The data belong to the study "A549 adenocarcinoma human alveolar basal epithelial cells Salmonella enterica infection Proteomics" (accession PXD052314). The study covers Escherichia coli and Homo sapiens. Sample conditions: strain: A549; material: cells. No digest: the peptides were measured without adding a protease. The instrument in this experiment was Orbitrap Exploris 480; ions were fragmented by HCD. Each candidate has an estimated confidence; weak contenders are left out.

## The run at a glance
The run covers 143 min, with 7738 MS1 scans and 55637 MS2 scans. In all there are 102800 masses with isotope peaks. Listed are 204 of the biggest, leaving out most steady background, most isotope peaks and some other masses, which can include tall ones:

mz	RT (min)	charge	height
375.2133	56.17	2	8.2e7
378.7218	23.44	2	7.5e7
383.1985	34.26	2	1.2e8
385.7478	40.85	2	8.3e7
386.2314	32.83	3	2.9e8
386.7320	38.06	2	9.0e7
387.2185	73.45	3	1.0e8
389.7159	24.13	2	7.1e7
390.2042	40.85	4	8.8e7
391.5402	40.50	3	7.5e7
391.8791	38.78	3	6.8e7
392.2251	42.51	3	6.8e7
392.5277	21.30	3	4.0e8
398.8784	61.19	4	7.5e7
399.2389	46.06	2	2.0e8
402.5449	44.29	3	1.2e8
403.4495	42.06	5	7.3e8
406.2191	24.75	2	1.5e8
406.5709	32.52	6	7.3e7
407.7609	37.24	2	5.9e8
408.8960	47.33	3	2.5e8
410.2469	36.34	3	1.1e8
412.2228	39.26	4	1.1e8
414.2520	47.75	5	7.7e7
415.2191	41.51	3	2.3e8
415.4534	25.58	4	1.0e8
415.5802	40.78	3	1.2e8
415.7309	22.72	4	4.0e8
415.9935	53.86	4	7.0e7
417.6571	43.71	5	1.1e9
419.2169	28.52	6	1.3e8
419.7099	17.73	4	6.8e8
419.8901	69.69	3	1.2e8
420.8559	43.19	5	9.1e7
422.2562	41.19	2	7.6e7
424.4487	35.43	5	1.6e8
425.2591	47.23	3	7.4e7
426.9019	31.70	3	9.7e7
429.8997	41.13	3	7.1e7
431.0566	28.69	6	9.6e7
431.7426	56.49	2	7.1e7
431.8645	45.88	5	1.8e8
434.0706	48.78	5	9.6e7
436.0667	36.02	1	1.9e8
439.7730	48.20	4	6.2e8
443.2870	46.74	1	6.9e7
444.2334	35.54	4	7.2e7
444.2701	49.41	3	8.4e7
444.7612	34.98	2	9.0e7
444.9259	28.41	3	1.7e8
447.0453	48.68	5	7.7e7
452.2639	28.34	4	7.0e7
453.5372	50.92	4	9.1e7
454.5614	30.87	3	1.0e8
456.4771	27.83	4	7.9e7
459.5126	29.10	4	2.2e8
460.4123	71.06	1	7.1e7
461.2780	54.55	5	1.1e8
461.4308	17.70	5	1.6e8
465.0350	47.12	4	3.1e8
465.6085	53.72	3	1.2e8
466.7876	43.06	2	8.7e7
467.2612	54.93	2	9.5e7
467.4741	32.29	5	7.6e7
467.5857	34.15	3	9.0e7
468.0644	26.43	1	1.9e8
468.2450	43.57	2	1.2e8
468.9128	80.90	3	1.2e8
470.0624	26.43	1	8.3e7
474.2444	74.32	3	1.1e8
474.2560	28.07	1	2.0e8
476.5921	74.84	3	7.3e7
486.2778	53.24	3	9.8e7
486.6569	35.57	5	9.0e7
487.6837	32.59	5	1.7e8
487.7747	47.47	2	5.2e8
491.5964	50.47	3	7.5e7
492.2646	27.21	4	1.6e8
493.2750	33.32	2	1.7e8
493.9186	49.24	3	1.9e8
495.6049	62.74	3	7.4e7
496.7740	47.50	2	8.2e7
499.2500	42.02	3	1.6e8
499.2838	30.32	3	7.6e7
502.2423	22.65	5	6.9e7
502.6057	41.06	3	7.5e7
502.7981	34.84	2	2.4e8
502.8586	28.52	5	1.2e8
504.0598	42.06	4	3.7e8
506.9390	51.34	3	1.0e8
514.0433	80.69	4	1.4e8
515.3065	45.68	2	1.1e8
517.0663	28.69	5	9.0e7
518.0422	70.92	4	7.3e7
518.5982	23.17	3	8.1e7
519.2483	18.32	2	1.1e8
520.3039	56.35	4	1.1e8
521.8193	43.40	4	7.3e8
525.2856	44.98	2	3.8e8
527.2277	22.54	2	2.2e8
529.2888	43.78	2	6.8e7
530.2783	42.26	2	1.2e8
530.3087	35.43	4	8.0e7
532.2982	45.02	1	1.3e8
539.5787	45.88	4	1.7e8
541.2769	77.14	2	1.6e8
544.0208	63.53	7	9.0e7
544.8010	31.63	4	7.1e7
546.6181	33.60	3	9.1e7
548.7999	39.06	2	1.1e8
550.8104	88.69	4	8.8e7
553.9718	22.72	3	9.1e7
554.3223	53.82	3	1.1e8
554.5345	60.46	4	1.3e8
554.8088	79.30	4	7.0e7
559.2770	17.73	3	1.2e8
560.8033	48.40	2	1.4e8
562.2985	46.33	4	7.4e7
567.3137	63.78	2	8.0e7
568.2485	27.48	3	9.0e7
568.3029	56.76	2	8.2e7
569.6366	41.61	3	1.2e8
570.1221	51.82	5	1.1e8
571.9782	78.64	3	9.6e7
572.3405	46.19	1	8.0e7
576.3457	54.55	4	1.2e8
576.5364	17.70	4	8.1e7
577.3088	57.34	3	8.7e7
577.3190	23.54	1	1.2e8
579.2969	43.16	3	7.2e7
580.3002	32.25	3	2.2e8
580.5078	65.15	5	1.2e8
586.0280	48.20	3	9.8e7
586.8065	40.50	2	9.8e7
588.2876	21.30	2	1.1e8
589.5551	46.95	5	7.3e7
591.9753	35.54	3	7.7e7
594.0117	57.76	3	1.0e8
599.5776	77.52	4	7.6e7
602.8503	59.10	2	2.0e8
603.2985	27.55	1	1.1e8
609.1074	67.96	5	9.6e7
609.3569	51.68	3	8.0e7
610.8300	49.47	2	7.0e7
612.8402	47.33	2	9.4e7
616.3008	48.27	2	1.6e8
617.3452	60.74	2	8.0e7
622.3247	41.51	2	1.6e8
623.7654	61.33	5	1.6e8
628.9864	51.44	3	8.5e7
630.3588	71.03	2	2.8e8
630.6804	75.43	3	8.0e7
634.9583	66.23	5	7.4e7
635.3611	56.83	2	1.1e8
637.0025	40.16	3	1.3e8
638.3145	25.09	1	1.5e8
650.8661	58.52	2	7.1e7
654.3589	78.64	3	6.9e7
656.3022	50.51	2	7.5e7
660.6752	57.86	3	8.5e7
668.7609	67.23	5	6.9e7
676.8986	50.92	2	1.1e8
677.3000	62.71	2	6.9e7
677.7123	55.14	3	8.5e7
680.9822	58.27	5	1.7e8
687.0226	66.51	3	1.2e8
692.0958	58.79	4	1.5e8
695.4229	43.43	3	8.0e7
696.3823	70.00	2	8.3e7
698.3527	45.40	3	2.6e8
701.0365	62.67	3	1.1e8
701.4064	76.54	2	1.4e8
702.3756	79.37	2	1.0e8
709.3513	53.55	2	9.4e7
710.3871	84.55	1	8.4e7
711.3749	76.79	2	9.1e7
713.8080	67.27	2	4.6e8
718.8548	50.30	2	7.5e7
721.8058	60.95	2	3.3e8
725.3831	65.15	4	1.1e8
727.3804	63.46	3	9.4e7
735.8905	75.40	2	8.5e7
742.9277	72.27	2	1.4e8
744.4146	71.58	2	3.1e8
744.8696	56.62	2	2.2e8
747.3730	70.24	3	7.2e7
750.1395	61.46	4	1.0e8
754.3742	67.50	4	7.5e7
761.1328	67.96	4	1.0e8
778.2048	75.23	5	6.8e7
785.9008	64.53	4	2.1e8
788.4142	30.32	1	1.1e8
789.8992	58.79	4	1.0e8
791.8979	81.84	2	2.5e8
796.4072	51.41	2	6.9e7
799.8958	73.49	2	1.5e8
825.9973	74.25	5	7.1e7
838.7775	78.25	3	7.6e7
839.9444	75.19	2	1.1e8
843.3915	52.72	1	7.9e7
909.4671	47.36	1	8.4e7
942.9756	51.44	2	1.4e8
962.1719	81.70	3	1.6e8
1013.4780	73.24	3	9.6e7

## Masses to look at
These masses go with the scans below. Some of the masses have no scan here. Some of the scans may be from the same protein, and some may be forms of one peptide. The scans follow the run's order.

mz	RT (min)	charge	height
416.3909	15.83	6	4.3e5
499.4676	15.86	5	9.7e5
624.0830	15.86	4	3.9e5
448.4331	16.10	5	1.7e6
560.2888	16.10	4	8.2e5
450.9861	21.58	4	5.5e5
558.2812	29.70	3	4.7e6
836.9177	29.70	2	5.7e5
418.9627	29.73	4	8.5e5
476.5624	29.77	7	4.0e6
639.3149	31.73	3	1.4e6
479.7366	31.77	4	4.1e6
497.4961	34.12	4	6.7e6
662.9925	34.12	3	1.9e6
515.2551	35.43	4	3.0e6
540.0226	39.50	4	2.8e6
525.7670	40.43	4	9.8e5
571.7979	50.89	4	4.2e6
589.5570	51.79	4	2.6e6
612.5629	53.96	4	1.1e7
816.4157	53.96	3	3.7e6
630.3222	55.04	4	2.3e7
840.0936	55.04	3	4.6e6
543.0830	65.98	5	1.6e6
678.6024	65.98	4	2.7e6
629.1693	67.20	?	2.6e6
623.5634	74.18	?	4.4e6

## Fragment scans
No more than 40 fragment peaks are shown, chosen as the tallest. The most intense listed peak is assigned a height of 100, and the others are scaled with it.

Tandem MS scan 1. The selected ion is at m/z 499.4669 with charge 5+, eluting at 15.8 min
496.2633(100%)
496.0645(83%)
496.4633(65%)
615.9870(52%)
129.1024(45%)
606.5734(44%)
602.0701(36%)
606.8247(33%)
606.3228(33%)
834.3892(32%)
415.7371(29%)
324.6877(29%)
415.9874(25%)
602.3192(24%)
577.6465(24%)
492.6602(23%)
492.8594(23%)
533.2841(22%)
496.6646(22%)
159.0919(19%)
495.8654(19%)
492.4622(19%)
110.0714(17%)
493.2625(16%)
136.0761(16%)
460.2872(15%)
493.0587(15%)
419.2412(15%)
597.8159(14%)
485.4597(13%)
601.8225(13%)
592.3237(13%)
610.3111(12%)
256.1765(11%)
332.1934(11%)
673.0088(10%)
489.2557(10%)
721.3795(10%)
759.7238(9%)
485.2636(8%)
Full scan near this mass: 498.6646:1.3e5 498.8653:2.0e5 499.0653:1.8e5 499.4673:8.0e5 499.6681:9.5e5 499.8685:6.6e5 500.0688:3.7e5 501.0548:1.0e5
Explained peaks: [(332.1934, "y3 +NKA"), (460.2872, "y4 +K"), (324.6877, "y6++ +ST"), (592.3237, "y15+++"), (256.1765, "b2 +RV"), (419.2412, "b3 +Y"), (533.2841, "b4 +N"), (834.3892, "b6 +WD"), (577.6465, "b13+++"), (615.9870, "b14+++ +D"), (721.3795, "b17+++ +STK"), (495.8654, "precursor-H2O^5"), (496.0645, "precursor-NH3^5"), (136.0761, "imm. Y"), (159.0919, "imm. W"), (496.2633, "precursor-NH3^5 isotope"), (496.4633, "precursor-NH3^5 2nd isotope"), (496.6646, "precursor-NH3^5 3rd isotope")]
Suggested sequence: RVYNWDVKRRNKDDSTKNKA (very likely)
Protein: Prefoldin subunit 3 (VBP1, P61758)

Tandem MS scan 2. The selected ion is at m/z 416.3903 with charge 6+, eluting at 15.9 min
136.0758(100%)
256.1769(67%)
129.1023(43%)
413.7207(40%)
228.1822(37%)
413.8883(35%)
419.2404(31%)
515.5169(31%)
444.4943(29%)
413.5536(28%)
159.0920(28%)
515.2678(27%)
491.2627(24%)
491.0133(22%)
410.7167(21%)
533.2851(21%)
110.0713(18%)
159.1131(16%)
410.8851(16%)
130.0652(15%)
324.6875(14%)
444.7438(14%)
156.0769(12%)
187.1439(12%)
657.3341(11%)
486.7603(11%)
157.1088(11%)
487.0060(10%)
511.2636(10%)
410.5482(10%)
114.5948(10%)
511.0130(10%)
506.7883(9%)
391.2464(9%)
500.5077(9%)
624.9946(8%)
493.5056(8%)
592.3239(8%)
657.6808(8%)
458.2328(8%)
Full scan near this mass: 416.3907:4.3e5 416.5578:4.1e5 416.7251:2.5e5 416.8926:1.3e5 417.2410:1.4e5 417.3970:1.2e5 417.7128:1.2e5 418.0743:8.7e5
The same neutral mass as scan 1, in a different charge state and at about the same time. Recurring here: that scan's b2, b3, b4, y6++ and y15+++.
Explained peaks: [(324.6875, "y6++"), (592.3239, "y15+++"), (256.1769, "b2 +RV"), (419.2404, "b3 +Y"), (533.2851, "b4 +N"), (515.2678, "b4-H2O"), (228.1822, "a2"), (391.2464, "a3"), (413.5536, "precursor-NH3^6"), (136.0758, "imm. Y"), (159.0920, "imm. W"), (413.7207, "precursor-NH3^6 isotope"), (413.8883, "precursor-NH3^6 2nd isotope")]
Suggested sequence: RVYNWDVKRRNKDDSTKNKA (very likely)
Protein: Prefoldin subunit 3 (VBP1, P61758)

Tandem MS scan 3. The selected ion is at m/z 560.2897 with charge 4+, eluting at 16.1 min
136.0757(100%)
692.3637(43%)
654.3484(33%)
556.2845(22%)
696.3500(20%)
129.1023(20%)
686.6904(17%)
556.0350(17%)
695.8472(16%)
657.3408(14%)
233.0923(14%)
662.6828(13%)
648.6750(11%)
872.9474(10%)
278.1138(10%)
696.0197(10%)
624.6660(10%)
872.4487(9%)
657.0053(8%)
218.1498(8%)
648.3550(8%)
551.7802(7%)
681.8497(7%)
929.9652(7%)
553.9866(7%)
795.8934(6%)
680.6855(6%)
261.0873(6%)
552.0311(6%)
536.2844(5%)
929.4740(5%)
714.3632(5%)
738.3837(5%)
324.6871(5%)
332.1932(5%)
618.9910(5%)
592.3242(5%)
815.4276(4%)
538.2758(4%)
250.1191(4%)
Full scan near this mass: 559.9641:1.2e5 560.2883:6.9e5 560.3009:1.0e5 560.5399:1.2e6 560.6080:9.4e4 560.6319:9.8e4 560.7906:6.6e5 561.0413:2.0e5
Compared with scan 1, the neutral mass is about 255.17 Da lighter. Shared peaks include that scan's y3, y6++ and y15+++. Shifted by that mass: that scan's b4 to 278.1138 (b2 here).
Explained peaks: [(218.1498, "y2 +KA"), (332.1932, "y3 +N"), (324.6871, "y6++ +STK"), (592.3242, "y15+++"), (654.3484, "y16+++ +W"), (692.3637, "y17+++ +N"), (278.1138, "b2 +YN"), (738.3837, "b11++"), (795.8934, "b12++ +D"), (551.7802, "y10-H2O++"), (261.0873, "b2-NH3"), (250.1191, "a2"), (556.0350, "precursor-NH3++++"), (136.0757, "imm. Y"), (556.2845, "precursor-NH3++++ isotope")]
Suggested sequence: YNWDVKRRNKDDSTKNKA (very likely)
Protein: Prefoldin subunit 3 (VBP1, P61758)

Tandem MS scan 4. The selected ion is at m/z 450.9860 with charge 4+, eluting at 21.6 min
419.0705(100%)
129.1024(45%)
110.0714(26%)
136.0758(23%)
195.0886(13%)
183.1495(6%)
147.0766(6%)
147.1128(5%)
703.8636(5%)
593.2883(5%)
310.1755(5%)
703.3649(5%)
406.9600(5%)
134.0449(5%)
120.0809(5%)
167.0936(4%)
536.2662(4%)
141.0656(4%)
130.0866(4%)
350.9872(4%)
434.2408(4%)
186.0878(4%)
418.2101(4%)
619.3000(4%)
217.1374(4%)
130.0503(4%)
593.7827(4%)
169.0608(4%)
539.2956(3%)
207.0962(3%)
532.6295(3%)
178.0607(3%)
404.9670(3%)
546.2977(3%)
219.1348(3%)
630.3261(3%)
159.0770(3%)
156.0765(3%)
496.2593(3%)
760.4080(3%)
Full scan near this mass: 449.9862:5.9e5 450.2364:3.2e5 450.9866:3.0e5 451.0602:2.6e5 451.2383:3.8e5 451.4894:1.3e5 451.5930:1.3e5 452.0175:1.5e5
Explained peaks: [(147.1128, "y1 +K"), (310.1755, "y2 +Y"), (195.0886, "b2 +GH"), (536.2662, "b11++"), (129.1024, "y1-H2O"), (130.0866, "y1-NH3"), (147.0766, "y2-NH3++"), (167.0936, "a2"), (110.0714, "imm. H"), (136.0758, "imm. Y")]
Suggested sequence: GHVDSGKSTTTGHLIYK (very likely)
Protein: Elongation factor 1-alpha 1 (EEF1A1, P68104) (or a close relative)

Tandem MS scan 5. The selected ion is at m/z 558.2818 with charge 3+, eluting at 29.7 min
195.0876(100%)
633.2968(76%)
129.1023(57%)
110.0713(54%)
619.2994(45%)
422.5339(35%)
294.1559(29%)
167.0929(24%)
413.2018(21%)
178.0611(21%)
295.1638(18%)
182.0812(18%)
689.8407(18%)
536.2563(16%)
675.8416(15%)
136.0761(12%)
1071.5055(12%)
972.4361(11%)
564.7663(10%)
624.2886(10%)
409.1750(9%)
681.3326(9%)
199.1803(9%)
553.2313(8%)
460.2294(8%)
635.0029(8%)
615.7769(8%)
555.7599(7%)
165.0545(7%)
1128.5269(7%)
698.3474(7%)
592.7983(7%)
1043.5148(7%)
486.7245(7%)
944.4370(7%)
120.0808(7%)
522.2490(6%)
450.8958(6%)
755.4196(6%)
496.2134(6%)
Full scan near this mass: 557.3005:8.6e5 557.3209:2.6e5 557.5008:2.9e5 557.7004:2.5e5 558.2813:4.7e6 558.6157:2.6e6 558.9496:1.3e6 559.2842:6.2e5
Relative to scan 4, this peptide measures about 128.09 Da lighter. Recurring here: that scan's b2 and b11++. Moved by the same mass: scan 4's y2 to 182.0812 (y1 here).
Explained peaks: [(182.0812, "y1 +Y"), (295.1638, "y2 +I"), (195.0876, "b2 +GH"), (294.1559, "b3 +V"), (496.2134, "b5 +DS"), (553.2313, "b6 +G"), (681.3326, "b7 +K"), (1071.5055, "b11"), (536.2563, "b11++"), (1128.5269, "b12 +G"), (564.7663, "b12++"), (633.2968, "b13++ +H"), (689.8407, "b14++ +L"), (555.7599, "b12-H2O++"), (624.2886, "b13-H2O++"), (167.0929, "a2"), (1043.5148, "a11"), (110.0713, "imm. H"), (136.0761, "imm. Y")]
Suggested sequence: GHVDSGKSTTTGHLIY (near certain)
Protein: Elongation factor 1-alpha 1 (EEF1A1, P68104) (or a close relative)

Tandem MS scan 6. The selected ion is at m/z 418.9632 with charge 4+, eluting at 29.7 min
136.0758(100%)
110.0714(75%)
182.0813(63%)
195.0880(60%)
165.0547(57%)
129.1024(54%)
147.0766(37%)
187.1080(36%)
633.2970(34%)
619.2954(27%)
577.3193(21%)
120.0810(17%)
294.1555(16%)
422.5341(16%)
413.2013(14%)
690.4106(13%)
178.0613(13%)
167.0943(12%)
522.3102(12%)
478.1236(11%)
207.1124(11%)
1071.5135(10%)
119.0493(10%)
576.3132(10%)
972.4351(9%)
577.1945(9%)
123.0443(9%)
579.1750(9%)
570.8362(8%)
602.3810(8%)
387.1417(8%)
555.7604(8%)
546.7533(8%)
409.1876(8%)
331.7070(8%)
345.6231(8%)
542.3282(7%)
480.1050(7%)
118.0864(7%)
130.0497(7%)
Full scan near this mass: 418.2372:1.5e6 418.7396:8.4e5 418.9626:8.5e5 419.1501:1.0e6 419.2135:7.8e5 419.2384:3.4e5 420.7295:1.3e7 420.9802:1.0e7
The same neutral mass as scan 5, at another charge and at about the same time. Recurring here: that scan's b2, b3, b11, b13++ and y1.
Explained peaks: [(182.0813, "y1 +Y"), (195.0880, "b2 +GH"), (294.1555, "b3 +V"), (409.1876, "b4 +D"), (1071.5135, "b11"), (633.2970, "b13++ +GH"), (422.5341, "b13+++"), (555.7604, "b12-H2O++"), (167.0943, "a2"), (110.0714, "imm. H"), (136.0758, "imm. Y")]
Suggested sequence: GHVDSGKSTTTGHLIY (very likely)
Protein: Elongation factor 1-alpha 1 (EEF1A1, P68104) (or a close relative)

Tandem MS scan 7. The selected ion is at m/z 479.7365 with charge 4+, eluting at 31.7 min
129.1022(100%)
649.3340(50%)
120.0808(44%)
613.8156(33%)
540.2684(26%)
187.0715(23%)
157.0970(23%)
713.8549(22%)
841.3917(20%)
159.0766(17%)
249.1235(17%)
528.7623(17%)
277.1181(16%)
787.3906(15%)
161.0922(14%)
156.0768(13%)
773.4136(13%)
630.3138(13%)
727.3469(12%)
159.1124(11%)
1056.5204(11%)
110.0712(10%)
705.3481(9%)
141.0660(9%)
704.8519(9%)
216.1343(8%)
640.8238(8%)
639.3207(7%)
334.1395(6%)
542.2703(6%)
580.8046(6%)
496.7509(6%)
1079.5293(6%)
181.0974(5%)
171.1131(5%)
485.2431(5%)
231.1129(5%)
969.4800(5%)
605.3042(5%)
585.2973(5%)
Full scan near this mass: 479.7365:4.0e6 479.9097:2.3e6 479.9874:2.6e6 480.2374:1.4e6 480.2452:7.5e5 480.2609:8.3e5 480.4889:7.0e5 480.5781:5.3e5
Explained peaks: [(156.0768, "y1 +H"), (542.2703, "y4 +TRE"), (727.3469, "y6 +GQ"), (841.3917, "y7 +N"), (969.4800, "y8 +K"), (485.2431, "y8++"), (1056.5204, "y9 +S"), (528.7623, "y9++"), (613.8156, "y11++ +GI"), (649.3340, "y12++ +A"), (713.8549, "y13++ +E"), (787.3906, "y14++ +F"), (157.0970, "b2 +GV"), (605.3042, "y11-NH3++"), (640.8238, "y12-NH3++"), (704.8519, "y13-H2O++"), (705.3481, "y13-NH3++"), (129.1022, "a2"), (159.0766, "int. GE-CO"), (171.1131, "int. GI"), (187.0715, "int. GE"), (216.1343, "int. SK"), (249.1235, "int. EF-CO"), (277.1181, "int. EF"), (334.1395, "int. GEF"), (110.0712, "imm. H"), (120.0808, "imm. F")]
Suggested sequence: GVGEFEAGISKNGQTREH (near certain)
Protein: Elongation factor 1-alpha 1 (EEF1A1, P68104) (or a close relative)

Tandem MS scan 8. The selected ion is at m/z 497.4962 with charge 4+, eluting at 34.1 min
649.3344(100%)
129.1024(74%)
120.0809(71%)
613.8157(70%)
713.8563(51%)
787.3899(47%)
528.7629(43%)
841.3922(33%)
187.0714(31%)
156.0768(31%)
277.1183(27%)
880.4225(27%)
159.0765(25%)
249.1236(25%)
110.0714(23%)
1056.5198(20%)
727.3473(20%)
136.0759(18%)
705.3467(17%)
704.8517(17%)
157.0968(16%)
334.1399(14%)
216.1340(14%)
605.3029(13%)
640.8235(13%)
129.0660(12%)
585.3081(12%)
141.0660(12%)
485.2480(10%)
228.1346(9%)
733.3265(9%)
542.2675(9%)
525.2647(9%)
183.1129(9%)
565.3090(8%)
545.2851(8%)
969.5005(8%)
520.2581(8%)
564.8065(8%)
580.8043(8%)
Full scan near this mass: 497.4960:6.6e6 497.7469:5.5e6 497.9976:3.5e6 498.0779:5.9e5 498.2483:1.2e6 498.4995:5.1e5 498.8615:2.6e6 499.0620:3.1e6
Relative to scan 7, the neutral mass is about 71.04 Da heavier. Recurring here: that scan's y7, y8++, y9, y9++, y11++, y12++, y13++ and y14++. Shifted by that mass: scan 7's b2 to 228.1346 (b3 here).
Explained peaks: [(156.0768, "y1 +H"), (542.2675, "y4 +TRE"), (727.3473, "y6 +GQ"), (841.3922, "y7 +N"), (485.2480, "y8++ +K"), (1056.5198, "y9 +S"), (528.7629, "y9++"), (585.3081, "y10++ +I"), (613.8157, "y11++ +G"), (649.3344, "y12++ +A"), (713.8563, "y13++ +E"), (787.3899, "y14++ +F"), (525.2647, "y14+++"), (880.4225, "y16++ +GE"), (129.0660, "b2 +AG"), (228.1346, "b3 +V"), (605.3029, "y11-NH3++"), (640.8235, "y12-NH3++"), (704.8517, "y13-H2O++"), (705.3467, "y13-NH3++"), (129.1024, "int. GV-CO"), (157.0968, "int. GV"), (159.0765, "int. GE-CO"), (187.0714, "int. GE"), (216.1340, "int. SK"), (249.1236, "int. EF-CO"), (277.1183, "int. EF"), (334.1399, "int. GEF"), (110.0714, "imm. H"), (120.0809, "imm. F")]
Suggested sequence: AGVGEFEAGISKNGQTREH (near certain)
Protein: Elongation factor 1-alpha 1 (EEF1A1, P68104) (or a close relative)

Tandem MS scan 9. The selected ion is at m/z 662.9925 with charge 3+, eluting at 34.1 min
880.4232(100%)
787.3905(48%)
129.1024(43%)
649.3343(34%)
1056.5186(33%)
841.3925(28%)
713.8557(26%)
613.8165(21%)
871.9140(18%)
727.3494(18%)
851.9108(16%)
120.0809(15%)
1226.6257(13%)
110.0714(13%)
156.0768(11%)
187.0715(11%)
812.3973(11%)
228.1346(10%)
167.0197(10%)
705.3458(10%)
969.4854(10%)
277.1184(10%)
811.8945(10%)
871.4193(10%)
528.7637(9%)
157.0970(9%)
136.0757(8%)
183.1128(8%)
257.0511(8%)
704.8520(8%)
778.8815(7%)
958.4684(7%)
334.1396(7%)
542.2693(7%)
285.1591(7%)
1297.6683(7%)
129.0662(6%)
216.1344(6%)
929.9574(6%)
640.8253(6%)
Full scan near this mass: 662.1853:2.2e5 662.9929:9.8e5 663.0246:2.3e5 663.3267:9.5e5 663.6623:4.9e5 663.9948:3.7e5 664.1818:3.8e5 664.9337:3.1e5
Same neutral mass as scan 8, at another charge and at about the same time. Shared peaks include scan 8's y7, y9, y9++, y11++, y12++, y13++, y14++ and y16++.
Explained peaks: [(156.0768, "y1 +H"), (542.2693, "y4 +TRE"), (727.3494, "y6 +GQ"), (841.3925, "y7 +N"), (969.4854, "y8 +K"), (1056.5186, "y9 +S"), (528.7637, "y9++"), (1226.6257, "y11 +GI"), (613.8165, "y11++"), (1297.6683, "y12 +A"), (649.3343, "y12++"), (713.8557, "y13++ +E"), (787.3905, "y14++ +F"), (851.9108, "y15++ +E"), (880.4232, "y16++ +G"), (929.9574, "y17++ +V"), (958.4684, "y18++ +G"), (129.0662, "b2 +AG"), (228.1346, "b3 +V"), (285.1591, "b4 +G"), (640.8253, "y12-NH3++"), (704.8520, "y13-H2O++"), (705.3458, "y13-NH3++"), (778.8815, "y14-NH3++"), (871.4193, "y16-H2O++"), (871.9140, "y16-NH3++"), (129.1024, "int. GV-CO"), (157.0970, "int. GV"), (187.0715, "int. GE"), (216.1344, "int. SK"), (277.1184, "int. EF"), (334.1396, "int. GEF"), (110.0714, "imm. H"), (120.0809, "imm. F")]
Suggested sequence: AGVGEFEAGISKNGQTREH (near certain)
Protein: Elongation factor 1-alpha 1 (EEF1A1, P68104) (or a close relative)

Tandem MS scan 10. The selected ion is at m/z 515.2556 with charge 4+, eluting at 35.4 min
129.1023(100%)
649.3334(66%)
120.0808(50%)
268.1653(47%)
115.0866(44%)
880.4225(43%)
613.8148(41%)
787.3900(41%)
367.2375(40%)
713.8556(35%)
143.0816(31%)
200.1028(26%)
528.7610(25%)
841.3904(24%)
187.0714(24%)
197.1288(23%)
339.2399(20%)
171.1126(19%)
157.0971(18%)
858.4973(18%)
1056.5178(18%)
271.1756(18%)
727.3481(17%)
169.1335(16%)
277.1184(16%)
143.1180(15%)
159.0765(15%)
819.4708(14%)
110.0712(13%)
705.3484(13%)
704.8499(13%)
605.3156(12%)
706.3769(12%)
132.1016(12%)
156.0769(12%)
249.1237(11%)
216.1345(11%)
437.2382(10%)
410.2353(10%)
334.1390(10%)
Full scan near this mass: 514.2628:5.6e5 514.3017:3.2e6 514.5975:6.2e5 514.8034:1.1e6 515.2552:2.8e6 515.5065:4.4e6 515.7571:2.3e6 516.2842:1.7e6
Compared with scan 8, the neutral mass is about 71.04 Da heavier. Recurring here: that scan's y7, y9, y9++, y11++, y12++, y13++, y14++ and y16++. Shifted by that mass: scan 8's b2 to 200.1028 (b3 here).
Explained peaks: [(156.0769, "y1 +H"), (727.3481, "y6"), (841.3904, "y7 +N"), (1056.5178, "y9 +SK"), (528.7610, "y9++"), (613.8148, "y11++ +GI"), (649.3334, "y12++ +A"), (713.8556, "y13++ +E"), (787.3900, "y14++ +F"), (880.4225, "y16++ +GE"), (143.0816, "b2 +AA"), (200.1028, "b3 +G"), (704.8499, "y13-H2O++"), (705.3484, "y13-NH3++"), (115.0866, "a2"), (129.1023, "int. GV-CO"), (143.1180, "int. GI-CO"), (157.0971, "int. GV"), (159.0765, "int. GE-CO"), (171.1126, "int. GI"), (187.0714, "int. GE"), (216.1345, "int. SK"), (249.1237, "int. EF-CO"), (277.1184, "int. EF"), (334.1390, "int. GEF"), (110.0712, "imm. H"), (120.0808, "imm. F")]
Suggested sequence: AAGVGEFEAGISKNGQTREH (near certain)
Protein: Elongation factor 1-alpha 1 (EEF1A1, P68104) (or a close relative)

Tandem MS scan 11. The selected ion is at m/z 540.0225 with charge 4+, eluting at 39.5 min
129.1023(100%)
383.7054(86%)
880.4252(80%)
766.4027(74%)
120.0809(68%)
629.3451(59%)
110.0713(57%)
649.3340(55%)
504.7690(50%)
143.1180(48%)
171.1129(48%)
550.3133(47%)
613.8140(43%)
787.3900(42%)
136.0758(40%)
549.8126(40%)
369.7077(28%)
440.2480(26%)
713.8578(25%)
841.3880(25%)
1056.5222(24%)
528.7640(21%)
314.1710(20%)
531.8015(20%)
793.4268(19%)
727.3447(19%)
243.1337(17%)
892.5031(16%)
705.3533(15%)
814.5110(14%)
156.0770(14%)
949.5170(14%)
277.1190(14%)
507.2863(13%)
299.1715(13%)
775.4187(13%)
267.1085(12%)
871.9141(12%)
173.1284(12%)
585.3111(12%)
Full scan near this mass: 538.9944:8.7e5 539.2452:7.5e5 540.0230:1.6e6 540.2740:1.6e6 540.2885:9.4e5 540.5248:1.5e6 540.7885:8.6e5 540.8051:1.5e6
Against scan 10, the neutral mass is about 99.07 Da heavier. Shared peaks include that scan's y7, y9, y9++, y11++, y12++, y13++, y14++ and y16++. Shifted by that mass: that scan's b3 to 299.1715 (b4 here).
Explained peaks: [(156.0770, "y1 +H"), (727.3447, "y6"), (841.3880, "y7 +N"), (1056.5222, "y9 +SK"), (528.7640, "y9++"), (585.3111, "y10++ +I"), (613.8140, "y11++ +G"), (649.3340, "y12++ +A"), (713.8578, "y13++ +E"), (787.3900, "y14++ +F"), (880.4252, "y16++ +GE"), (171.1129, "b2 +VA"), (299.1715, "b4 +AG"), (267.1085, "y2-H2O"), (705.3533, "y13-NH3++"), (871.9141, "y16-NH3++"), (143.1180, "a2"), (277.1190, "int. EF"), (110.0713, "imm. H"), (120.0809, "imm. F")]
Suggested sequence: VAAGVGEFEAGISKNGQTREH (near certain)
Protein: Elongation factor 1-alpha 1 (EEF1A1, P68104) (or a close relative)

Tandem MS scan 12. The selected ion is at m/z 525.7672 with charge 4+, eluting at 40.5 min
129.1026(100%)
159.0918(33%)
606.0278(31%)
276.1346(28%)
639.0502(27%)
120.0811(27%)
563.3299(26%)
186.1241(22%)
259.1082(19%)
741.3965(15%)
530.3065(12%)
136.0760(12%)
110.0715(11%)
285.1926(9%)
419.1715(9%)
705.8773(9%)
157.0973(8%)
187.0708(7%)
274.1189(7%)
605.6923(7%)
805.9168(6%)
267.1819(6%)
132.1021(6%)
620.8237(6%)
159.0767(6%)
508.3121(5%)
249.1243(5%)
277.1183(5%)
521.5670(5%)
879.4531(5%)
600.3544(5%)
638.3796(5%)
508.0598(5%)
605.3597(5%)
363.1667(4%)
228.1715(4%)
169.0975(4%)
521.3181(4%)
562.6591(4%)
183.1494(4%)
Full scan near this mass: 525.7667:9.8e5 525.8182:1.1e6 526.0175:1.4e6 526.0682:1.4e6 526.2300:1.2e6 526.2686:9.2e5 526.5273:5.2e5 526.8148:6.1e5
Compared with scan 7, this peptide measures about 184.12 Da heavier. Shared peaks include that scan's b2. Shifted by that mass, divided by the ion's charge: that scan's y9++ to 620.8237 (y11++ here), y11++ to 705.8773 (y13++ here), y12++ to 741.3965 (y14++ here), y13++ to 805.9168 (y15++ here), y14++ to 879.4531 (y16++ here).
Explained peaks: [(132.1021, "y1 +L"), (620.8237, "y11++"), (705.8773, "y13++ +GI"), (741.3965, "y14++ +A"), (805.9168, "y15++ +E"), (879.4531, "y16++ +F"), (157.0973, "b2 +GV"), (129.1026, "a2"), (186.1241, "a3"), (159.0767, "int. GE-CO"), (187.0708, "int. GE"), (249.1243, "int. EF-CO"), (259.1082, "int. EF-H2O"), (277.1183, "int. EF"), (110.0715, "imm. H"), (120.0811, "imm. F")]
Suggested sequence: GVGEFEAGISKNGQTREHAL (very likely)
Protein: Elongation factor 1-alpha 1 (EEF1A1, P68104) (or a close relative)

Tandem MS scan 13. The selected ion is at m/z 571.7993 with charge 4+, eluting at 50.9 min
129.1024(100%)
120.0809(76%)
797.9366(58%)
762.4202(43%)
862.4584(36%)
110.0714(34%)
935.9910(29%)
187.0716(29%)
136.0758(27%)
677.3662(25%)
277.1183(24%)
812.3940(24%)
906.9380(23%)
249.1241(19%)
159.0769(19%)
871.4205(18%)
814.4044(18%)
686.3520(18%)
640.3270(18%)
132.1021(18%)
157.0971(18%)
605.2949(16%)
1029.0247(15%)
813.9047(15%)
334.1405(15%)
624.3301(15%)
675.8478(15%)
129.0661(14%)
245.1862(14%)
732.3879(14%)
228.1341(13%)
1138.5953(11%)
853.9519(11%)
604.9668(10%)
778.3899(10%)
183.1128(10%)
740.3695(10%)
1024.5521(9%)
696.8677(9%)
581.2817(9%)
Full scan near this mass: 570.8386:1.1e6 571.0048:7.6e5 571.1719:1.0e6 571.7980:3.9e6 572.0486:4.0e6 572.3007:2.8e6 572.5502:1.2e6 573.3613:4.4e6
Against scan 8, the neutral mass is about 297.21 Da heavier. Recurring here: that scan's b2 and b3. Moved by the same mass, divided by the ion's charge: that scan's y6 to 1024.5521 (y9 here), y7 to 1138.5953 (y10 here), y9++ to 677.3662 (y12++ here), y11++ to 762.4202 (y14++ here), y12++ to 797.9366 (y15++ here).
Explained peaks: [(132.1021, "y1 +L"), (245.1862, "y2 +L"), (1024.5521, "y9"), (1138.5953, "y10 +N"), (677.3662, "y12++ +SK"), (762.4202, "y14++ +GI"), (797.9366, "y15++ +A"), (862.4584, "y16++ +E"), (935.9910, "y17++ +F"), (624.3301, "y17+++"), (1029.0247, "y19++ +GE"), (686.3520, "y19+++"), (129.0661, "b2 +AG"), (228.1341, "b3 +V"), (853.9519, "y16-NH3++"), (129.1024, "int. GV-CO"), (157.0971, "int. GV"), (159.0769, "int. GE-CO"), (187.0716, "int. GE"), (249.1241, "int. EF-CO"), (277.1183, "int. EF"), (334.1405, "int. GEF"), (110.0714, "imm. H"), (120.0809, "imm. F")]
Suggested sequence: AGVGEFEAGISKNGQTREHALL (near certain)
Protein: Elongation factor 1-alpha 1 (EEF1A1, P68104) (or a close relative)

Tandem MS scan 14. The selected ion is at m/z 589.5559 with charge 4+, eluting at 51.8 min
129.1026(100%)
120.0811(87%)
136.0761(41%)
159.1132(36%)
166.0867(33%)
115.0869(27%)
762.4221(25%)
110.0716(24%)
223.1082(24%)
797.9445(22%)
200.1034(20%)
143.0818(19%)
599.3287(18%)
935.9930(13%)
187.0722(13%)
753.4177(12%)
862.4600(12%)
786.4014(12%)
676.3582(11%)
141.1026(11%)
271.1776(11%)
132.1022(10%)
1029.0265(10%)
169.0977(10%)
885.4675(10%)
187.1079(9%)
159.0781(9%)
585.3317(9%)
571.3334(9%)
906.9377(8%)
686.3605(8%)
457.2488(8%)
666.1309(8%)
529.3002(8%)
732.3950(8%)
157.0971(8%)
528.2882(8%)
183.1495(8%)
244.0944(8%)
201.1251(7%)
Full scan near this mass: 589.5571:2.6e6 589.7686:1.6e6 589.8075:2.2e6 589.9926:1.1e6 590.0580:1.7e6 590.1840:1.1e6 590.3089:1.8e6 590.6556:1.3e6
Relative to scan 13, this peptide measures about 71.03 Da heavier. The peaks in common include that scan's y1, y14++, y15++, y16++, y17++, y19++ and y19+++.
Explained peaks: [(132.1022, "y1 +L"), (762.4221, "y14++"), (797.9445, "y15++ +A"), (862.4600, "y16++ +E"), (935.9930, "y17++ +F"), (1029.0265, "y19++ +GE"), (686.3605, "y19+++"), (143.0818, "b2 +AA"), (200.1034, "b3 +G"), (753.4177, "y14-H2O++"), (115.0869, "a2"), (110.0716, "imm. H"), (120.0811, "imm. F")]
Suggested sequence: AAGVGEFEAGISKNGQTREHALL (very likely)
Protein: Elongation factor 1-alpha 1 (EEF1A1, P68104) (or a close relative)

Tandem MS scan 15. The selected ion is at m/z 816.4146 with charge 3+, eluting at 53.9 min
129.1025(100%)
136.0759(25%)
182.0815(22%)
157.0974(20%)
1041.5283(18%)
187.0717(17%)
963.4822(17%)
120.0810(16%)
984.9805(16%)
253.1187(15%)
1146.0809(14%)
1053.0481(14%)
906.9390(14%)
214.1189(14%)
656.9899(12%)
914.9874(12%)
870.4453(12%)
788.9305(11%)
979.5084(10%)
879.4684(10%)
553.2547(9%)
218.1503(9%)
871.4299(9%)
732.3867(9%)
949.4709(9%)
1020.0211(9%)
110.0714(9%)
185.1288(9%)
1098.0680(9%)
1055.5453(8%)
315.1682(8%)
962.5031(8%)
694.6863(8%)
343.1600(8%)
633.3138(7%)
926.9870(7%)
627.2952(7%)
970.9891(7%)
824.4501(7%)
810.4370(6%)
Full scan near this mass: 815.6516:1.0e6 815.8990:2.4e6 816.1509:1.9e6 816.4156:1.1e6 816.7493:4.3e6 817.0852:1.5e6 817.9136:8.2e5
Relative to scan 12, this peptide measures about 347.18 Da heavier. Shared peaks include that scan's b2. Shifted by that mass, divided by the ion's charge: scan 12's y13++ to 879.4684 (y16++ here), y14++ to 914.9874 (y17++ here), y15++ to 979.5084 (y18++ here), y16++ to 1053.0481 (y19++ here).
Explained peaks: [(182.0815, "y1 +Y"), (253.1187, "y2 +A"), (879.4684, "y16++"), (914.9874, "y17++ +A"), (979.5084, "y18++ +E"), (1053.0481, "y19++ +F"), (1146.0809, "y21++ +GE"), (157.0974, "b2 +GV"), (214.1189, "b3 +G"), (343.1600, "b4 +E"), (949.4709, "b18++"), (984.9805, "b19++ +A"), (1041.5283, "b20++ +L"), (1098.0680, "b21++ +L"), (970.9891, "y18-NH3++"), (129.1025, "a2"), (315.1682, "a4"), (185.1288, "int. AL"), (187.0717, "int. GE"), (110.0714, "imm. H"), (120.0810, "imm. F"), (136.0759, "imm. Y")]
Suggested sequence: GVGEFEAGISKNGQTREHALLAY (near certain)
Protein: Elongation factor 1-alpha 1 (EEF1A1, P68104) (or a close relative)

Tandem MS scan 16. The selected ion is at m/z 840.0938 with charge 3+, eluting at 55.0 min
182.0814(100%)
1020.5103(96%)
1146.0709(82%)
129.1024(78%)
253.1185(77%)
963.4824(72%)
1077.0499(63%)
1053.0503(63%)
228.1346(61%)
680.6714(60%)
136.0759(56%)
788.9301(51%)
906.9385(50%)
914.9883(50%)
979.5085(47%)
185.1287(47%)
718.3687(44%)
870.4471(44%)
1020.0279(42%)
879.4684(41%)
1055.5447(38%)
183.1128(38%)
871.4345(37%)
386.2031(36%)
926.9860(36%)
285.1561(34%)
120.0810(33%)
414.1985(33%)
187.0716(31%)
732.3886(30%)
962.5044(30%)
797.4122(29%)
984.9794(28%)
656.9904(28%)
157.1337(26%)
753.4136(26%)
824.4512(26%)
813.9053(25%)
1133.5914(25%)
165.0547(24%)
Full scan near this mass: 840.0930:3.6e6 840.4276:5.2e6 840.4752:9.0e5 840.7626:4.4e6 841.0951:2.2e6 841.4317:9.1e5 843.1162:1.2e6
Compared with scan 15, the neutral mass is about 71.04 Da heavier. Shared peaks include scan 15's y1, y2, y16++, y17++, y18++, y19++ and y21++. Shifted by that mass, divided by the ion's charge: scan 15's b2 to 228.1346 (b3 here), b3 to 285.1561 (b4 here), b4 to 414.1985 (b5 here), b18++ to 984.9794 (b19++ here), b20++ to 1077.0499 (b21++ here).
Explained peaks: [(182.0814, "y1 +Y"), (253.1185, "y2 +A"), (879.4684, "y16++"), (914.9883, "y17++ +A"), (979.5085, "y18++ +E"), (1053.0503, "y19++ +F"), (1146.0709, "y21++ +GE"), (797.4122, "y22+++ +V"), (228.1346, "b3 +AGV"), (285.1561, "b4 +G"), (414.1985, "b5 +E"), (984.9794, "b19++"), (1077.0499, "b21++ +AL"), (1133.5914, "b22++ +L"), (386.2031, "a5"), (157.1337, "int. AL-CO"), (185.1287, "int. AL"), (187.0716, "int. GE"), (120.0810, "imm. F"), (136.0759, "imm. Y")]
Suggested sequence: AGVGEFEAGISKNGQTREHALLAY (very likely)
Protein: Elongation factor 1-alpha 1 (EEF1A1, P68104) (or a close relative)

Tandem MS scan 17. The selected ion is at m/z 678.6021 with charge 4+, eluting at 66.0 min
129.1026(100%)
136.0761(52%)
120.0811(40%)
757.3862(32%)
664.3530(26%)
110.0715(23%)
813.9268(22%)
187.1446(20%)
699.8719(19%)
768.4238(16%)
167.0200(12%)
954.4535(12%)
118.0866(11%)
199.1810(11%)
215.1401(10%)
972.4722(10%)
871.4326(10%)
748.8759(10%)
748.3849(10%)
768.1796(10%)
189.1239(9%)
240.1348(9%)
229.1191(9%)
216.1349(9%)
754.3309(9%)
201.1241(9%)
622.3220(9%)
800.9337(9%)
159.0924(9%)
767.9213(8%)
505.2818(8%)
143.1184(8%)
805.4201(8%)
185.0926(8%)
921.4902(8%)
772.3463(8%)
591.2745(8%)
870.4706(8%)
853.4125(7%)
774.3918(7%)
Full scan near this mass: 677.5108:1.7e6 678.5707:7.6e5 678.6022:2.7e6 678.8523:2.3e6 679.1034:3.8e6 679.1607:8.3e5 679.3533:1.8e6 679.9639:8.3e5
Explained peaks: [(505.2818, "y4"), (664.3530, "y11++"), (699.8719, "y12++ +A"), (757.3862, "y13++ +D"), (813.9268, "y14++ +I"), (870.4706, "y15++ +I"), (972.4722, "b8"), (748.3849, "y13-H2O++"), (748.8759, "y13-NH3++"), (805.4201, "y14-NH3++"), (591.2745, "b5-H2O"), (853.4125, "b7-H2O"), (954.4535, "b8-H2O"), (187.1446, "int. TI-CO"), (201.1241, "int. VT"), (215.1401, "int. TI"), (216.1349, "int. SK"), (229.1191, "int. ID"), (110.0715, "imm. H"), (120.0811, "imm. F"), (136.0761, "imm. Y")]
Suggested sequence: ETSKYYVTIIDAPGHRDFIKNMI (very likely)
Protein: Elongation factor 1-alpha 1 (EEF1A1, P68104) (or a close relative)

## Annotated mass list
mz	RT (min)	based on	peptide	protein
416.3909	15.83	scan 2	RVYNWDVKRRNKDDSTKNKA	VBP1
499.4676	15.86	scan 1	RVYNWDVKRRNKDDSTKNKA	VBP1
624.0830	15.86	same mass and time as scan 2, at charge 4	RVYNWDVKRRNKDDSTKNKA	VBP1
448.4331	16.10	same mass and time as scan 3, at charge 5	YNWDVKRRNKDDSTKNKA	VBP1
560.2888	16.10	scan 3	YNWDVKRRNKDDSTKNKA	VBP1
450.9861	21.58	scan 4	GHVDSGKSTTTGHLIYK	EEF1A1 (or a close relative)
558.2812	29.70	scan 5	GHVDSGKSTTTGHLIY	EEF1A1 (or a close relative)
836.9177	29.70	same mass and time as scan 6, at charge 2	GHVDSGKSTTTGHLIY	EEF1A1 (or a close relative)
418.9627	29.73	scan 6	GHVDSGKSTTTGHLIY	EEF1A1 (or a close relative)
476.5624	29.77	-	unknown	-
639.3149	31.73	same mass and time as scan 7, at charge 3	GVGEFEAGISKNGQTREH	EEF1A1 (or a close relative)
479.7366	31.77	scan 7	GVGEFEAGISKNGQTREH	EEF1A1 (or a close relative)
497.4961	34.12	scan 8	AGVGEFEAGISKNGQTREH	EEF1A1 (or a close relative)
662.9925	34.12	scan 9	AGVGEFEAGISKNGQTREH	EEF1A1 (or a close relative)
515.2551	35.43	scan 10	AAGVGEFEAGISKNGQTREH	EEF1A1 (or a close relative)
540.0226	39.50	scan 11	VAAGVGEFEAGISKNGQTREH	EEF1A1 (or a close relative)
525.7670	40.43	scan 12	GVGEFEAGISKNGQTREHAL	EEF1A1 (or a close relative)
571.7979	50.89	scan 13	AGVGEFEAGISKNGQTREHALL	EEF1A1 (or a close relative)
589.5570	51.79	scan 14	AAGVGEFEAGISKNGQTREHALL	EEF1A1 (or a close relative)
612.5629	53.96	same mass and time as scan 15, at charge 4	GVGEFEAGISKNGQTREHALLAY	EEF1A1 (or a close relative)
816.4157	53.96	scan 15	GVGEFEAGISKNGQTREHALLAY	EEF1A1 (or a close relative)
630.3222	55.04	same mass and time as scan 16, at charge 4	AGVGEFEAGISKNGQTREHALLAY	EEF1A1 (or a close relative)
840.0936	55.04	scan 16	AGVGEFEAGISKNGQTREHALLAY	EEF1A1 (or a close relative)
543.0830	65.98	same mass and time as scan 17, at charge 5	ETSKYYVTIIDAPGHRDFIKNMI	EEF1A1 (or a close relative)
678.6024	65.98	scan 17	ETSKYYVTIIDAPGHRDFIKNMI	EEF1A1 (or a close relative)
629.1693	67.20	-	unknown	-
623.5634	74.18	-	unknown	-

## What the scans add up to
- Scans 1, 2 and 3: 2 peptides of Prefoldin subunit 3 (VBP1, P61758). These scans cover residues 178-197 of its 197 residues.
- Scans 4, 5, 6, 7, 8, 9, 10, 11, 12, 13, 14, 15, 16 and 17: 12 peptides of Elongation factor 1-alpha 1 (EEF1A1, P68104). These scans cover residues 14-30, 81-103 and 116-141 of its 462 residues. Each could also come from a close relative.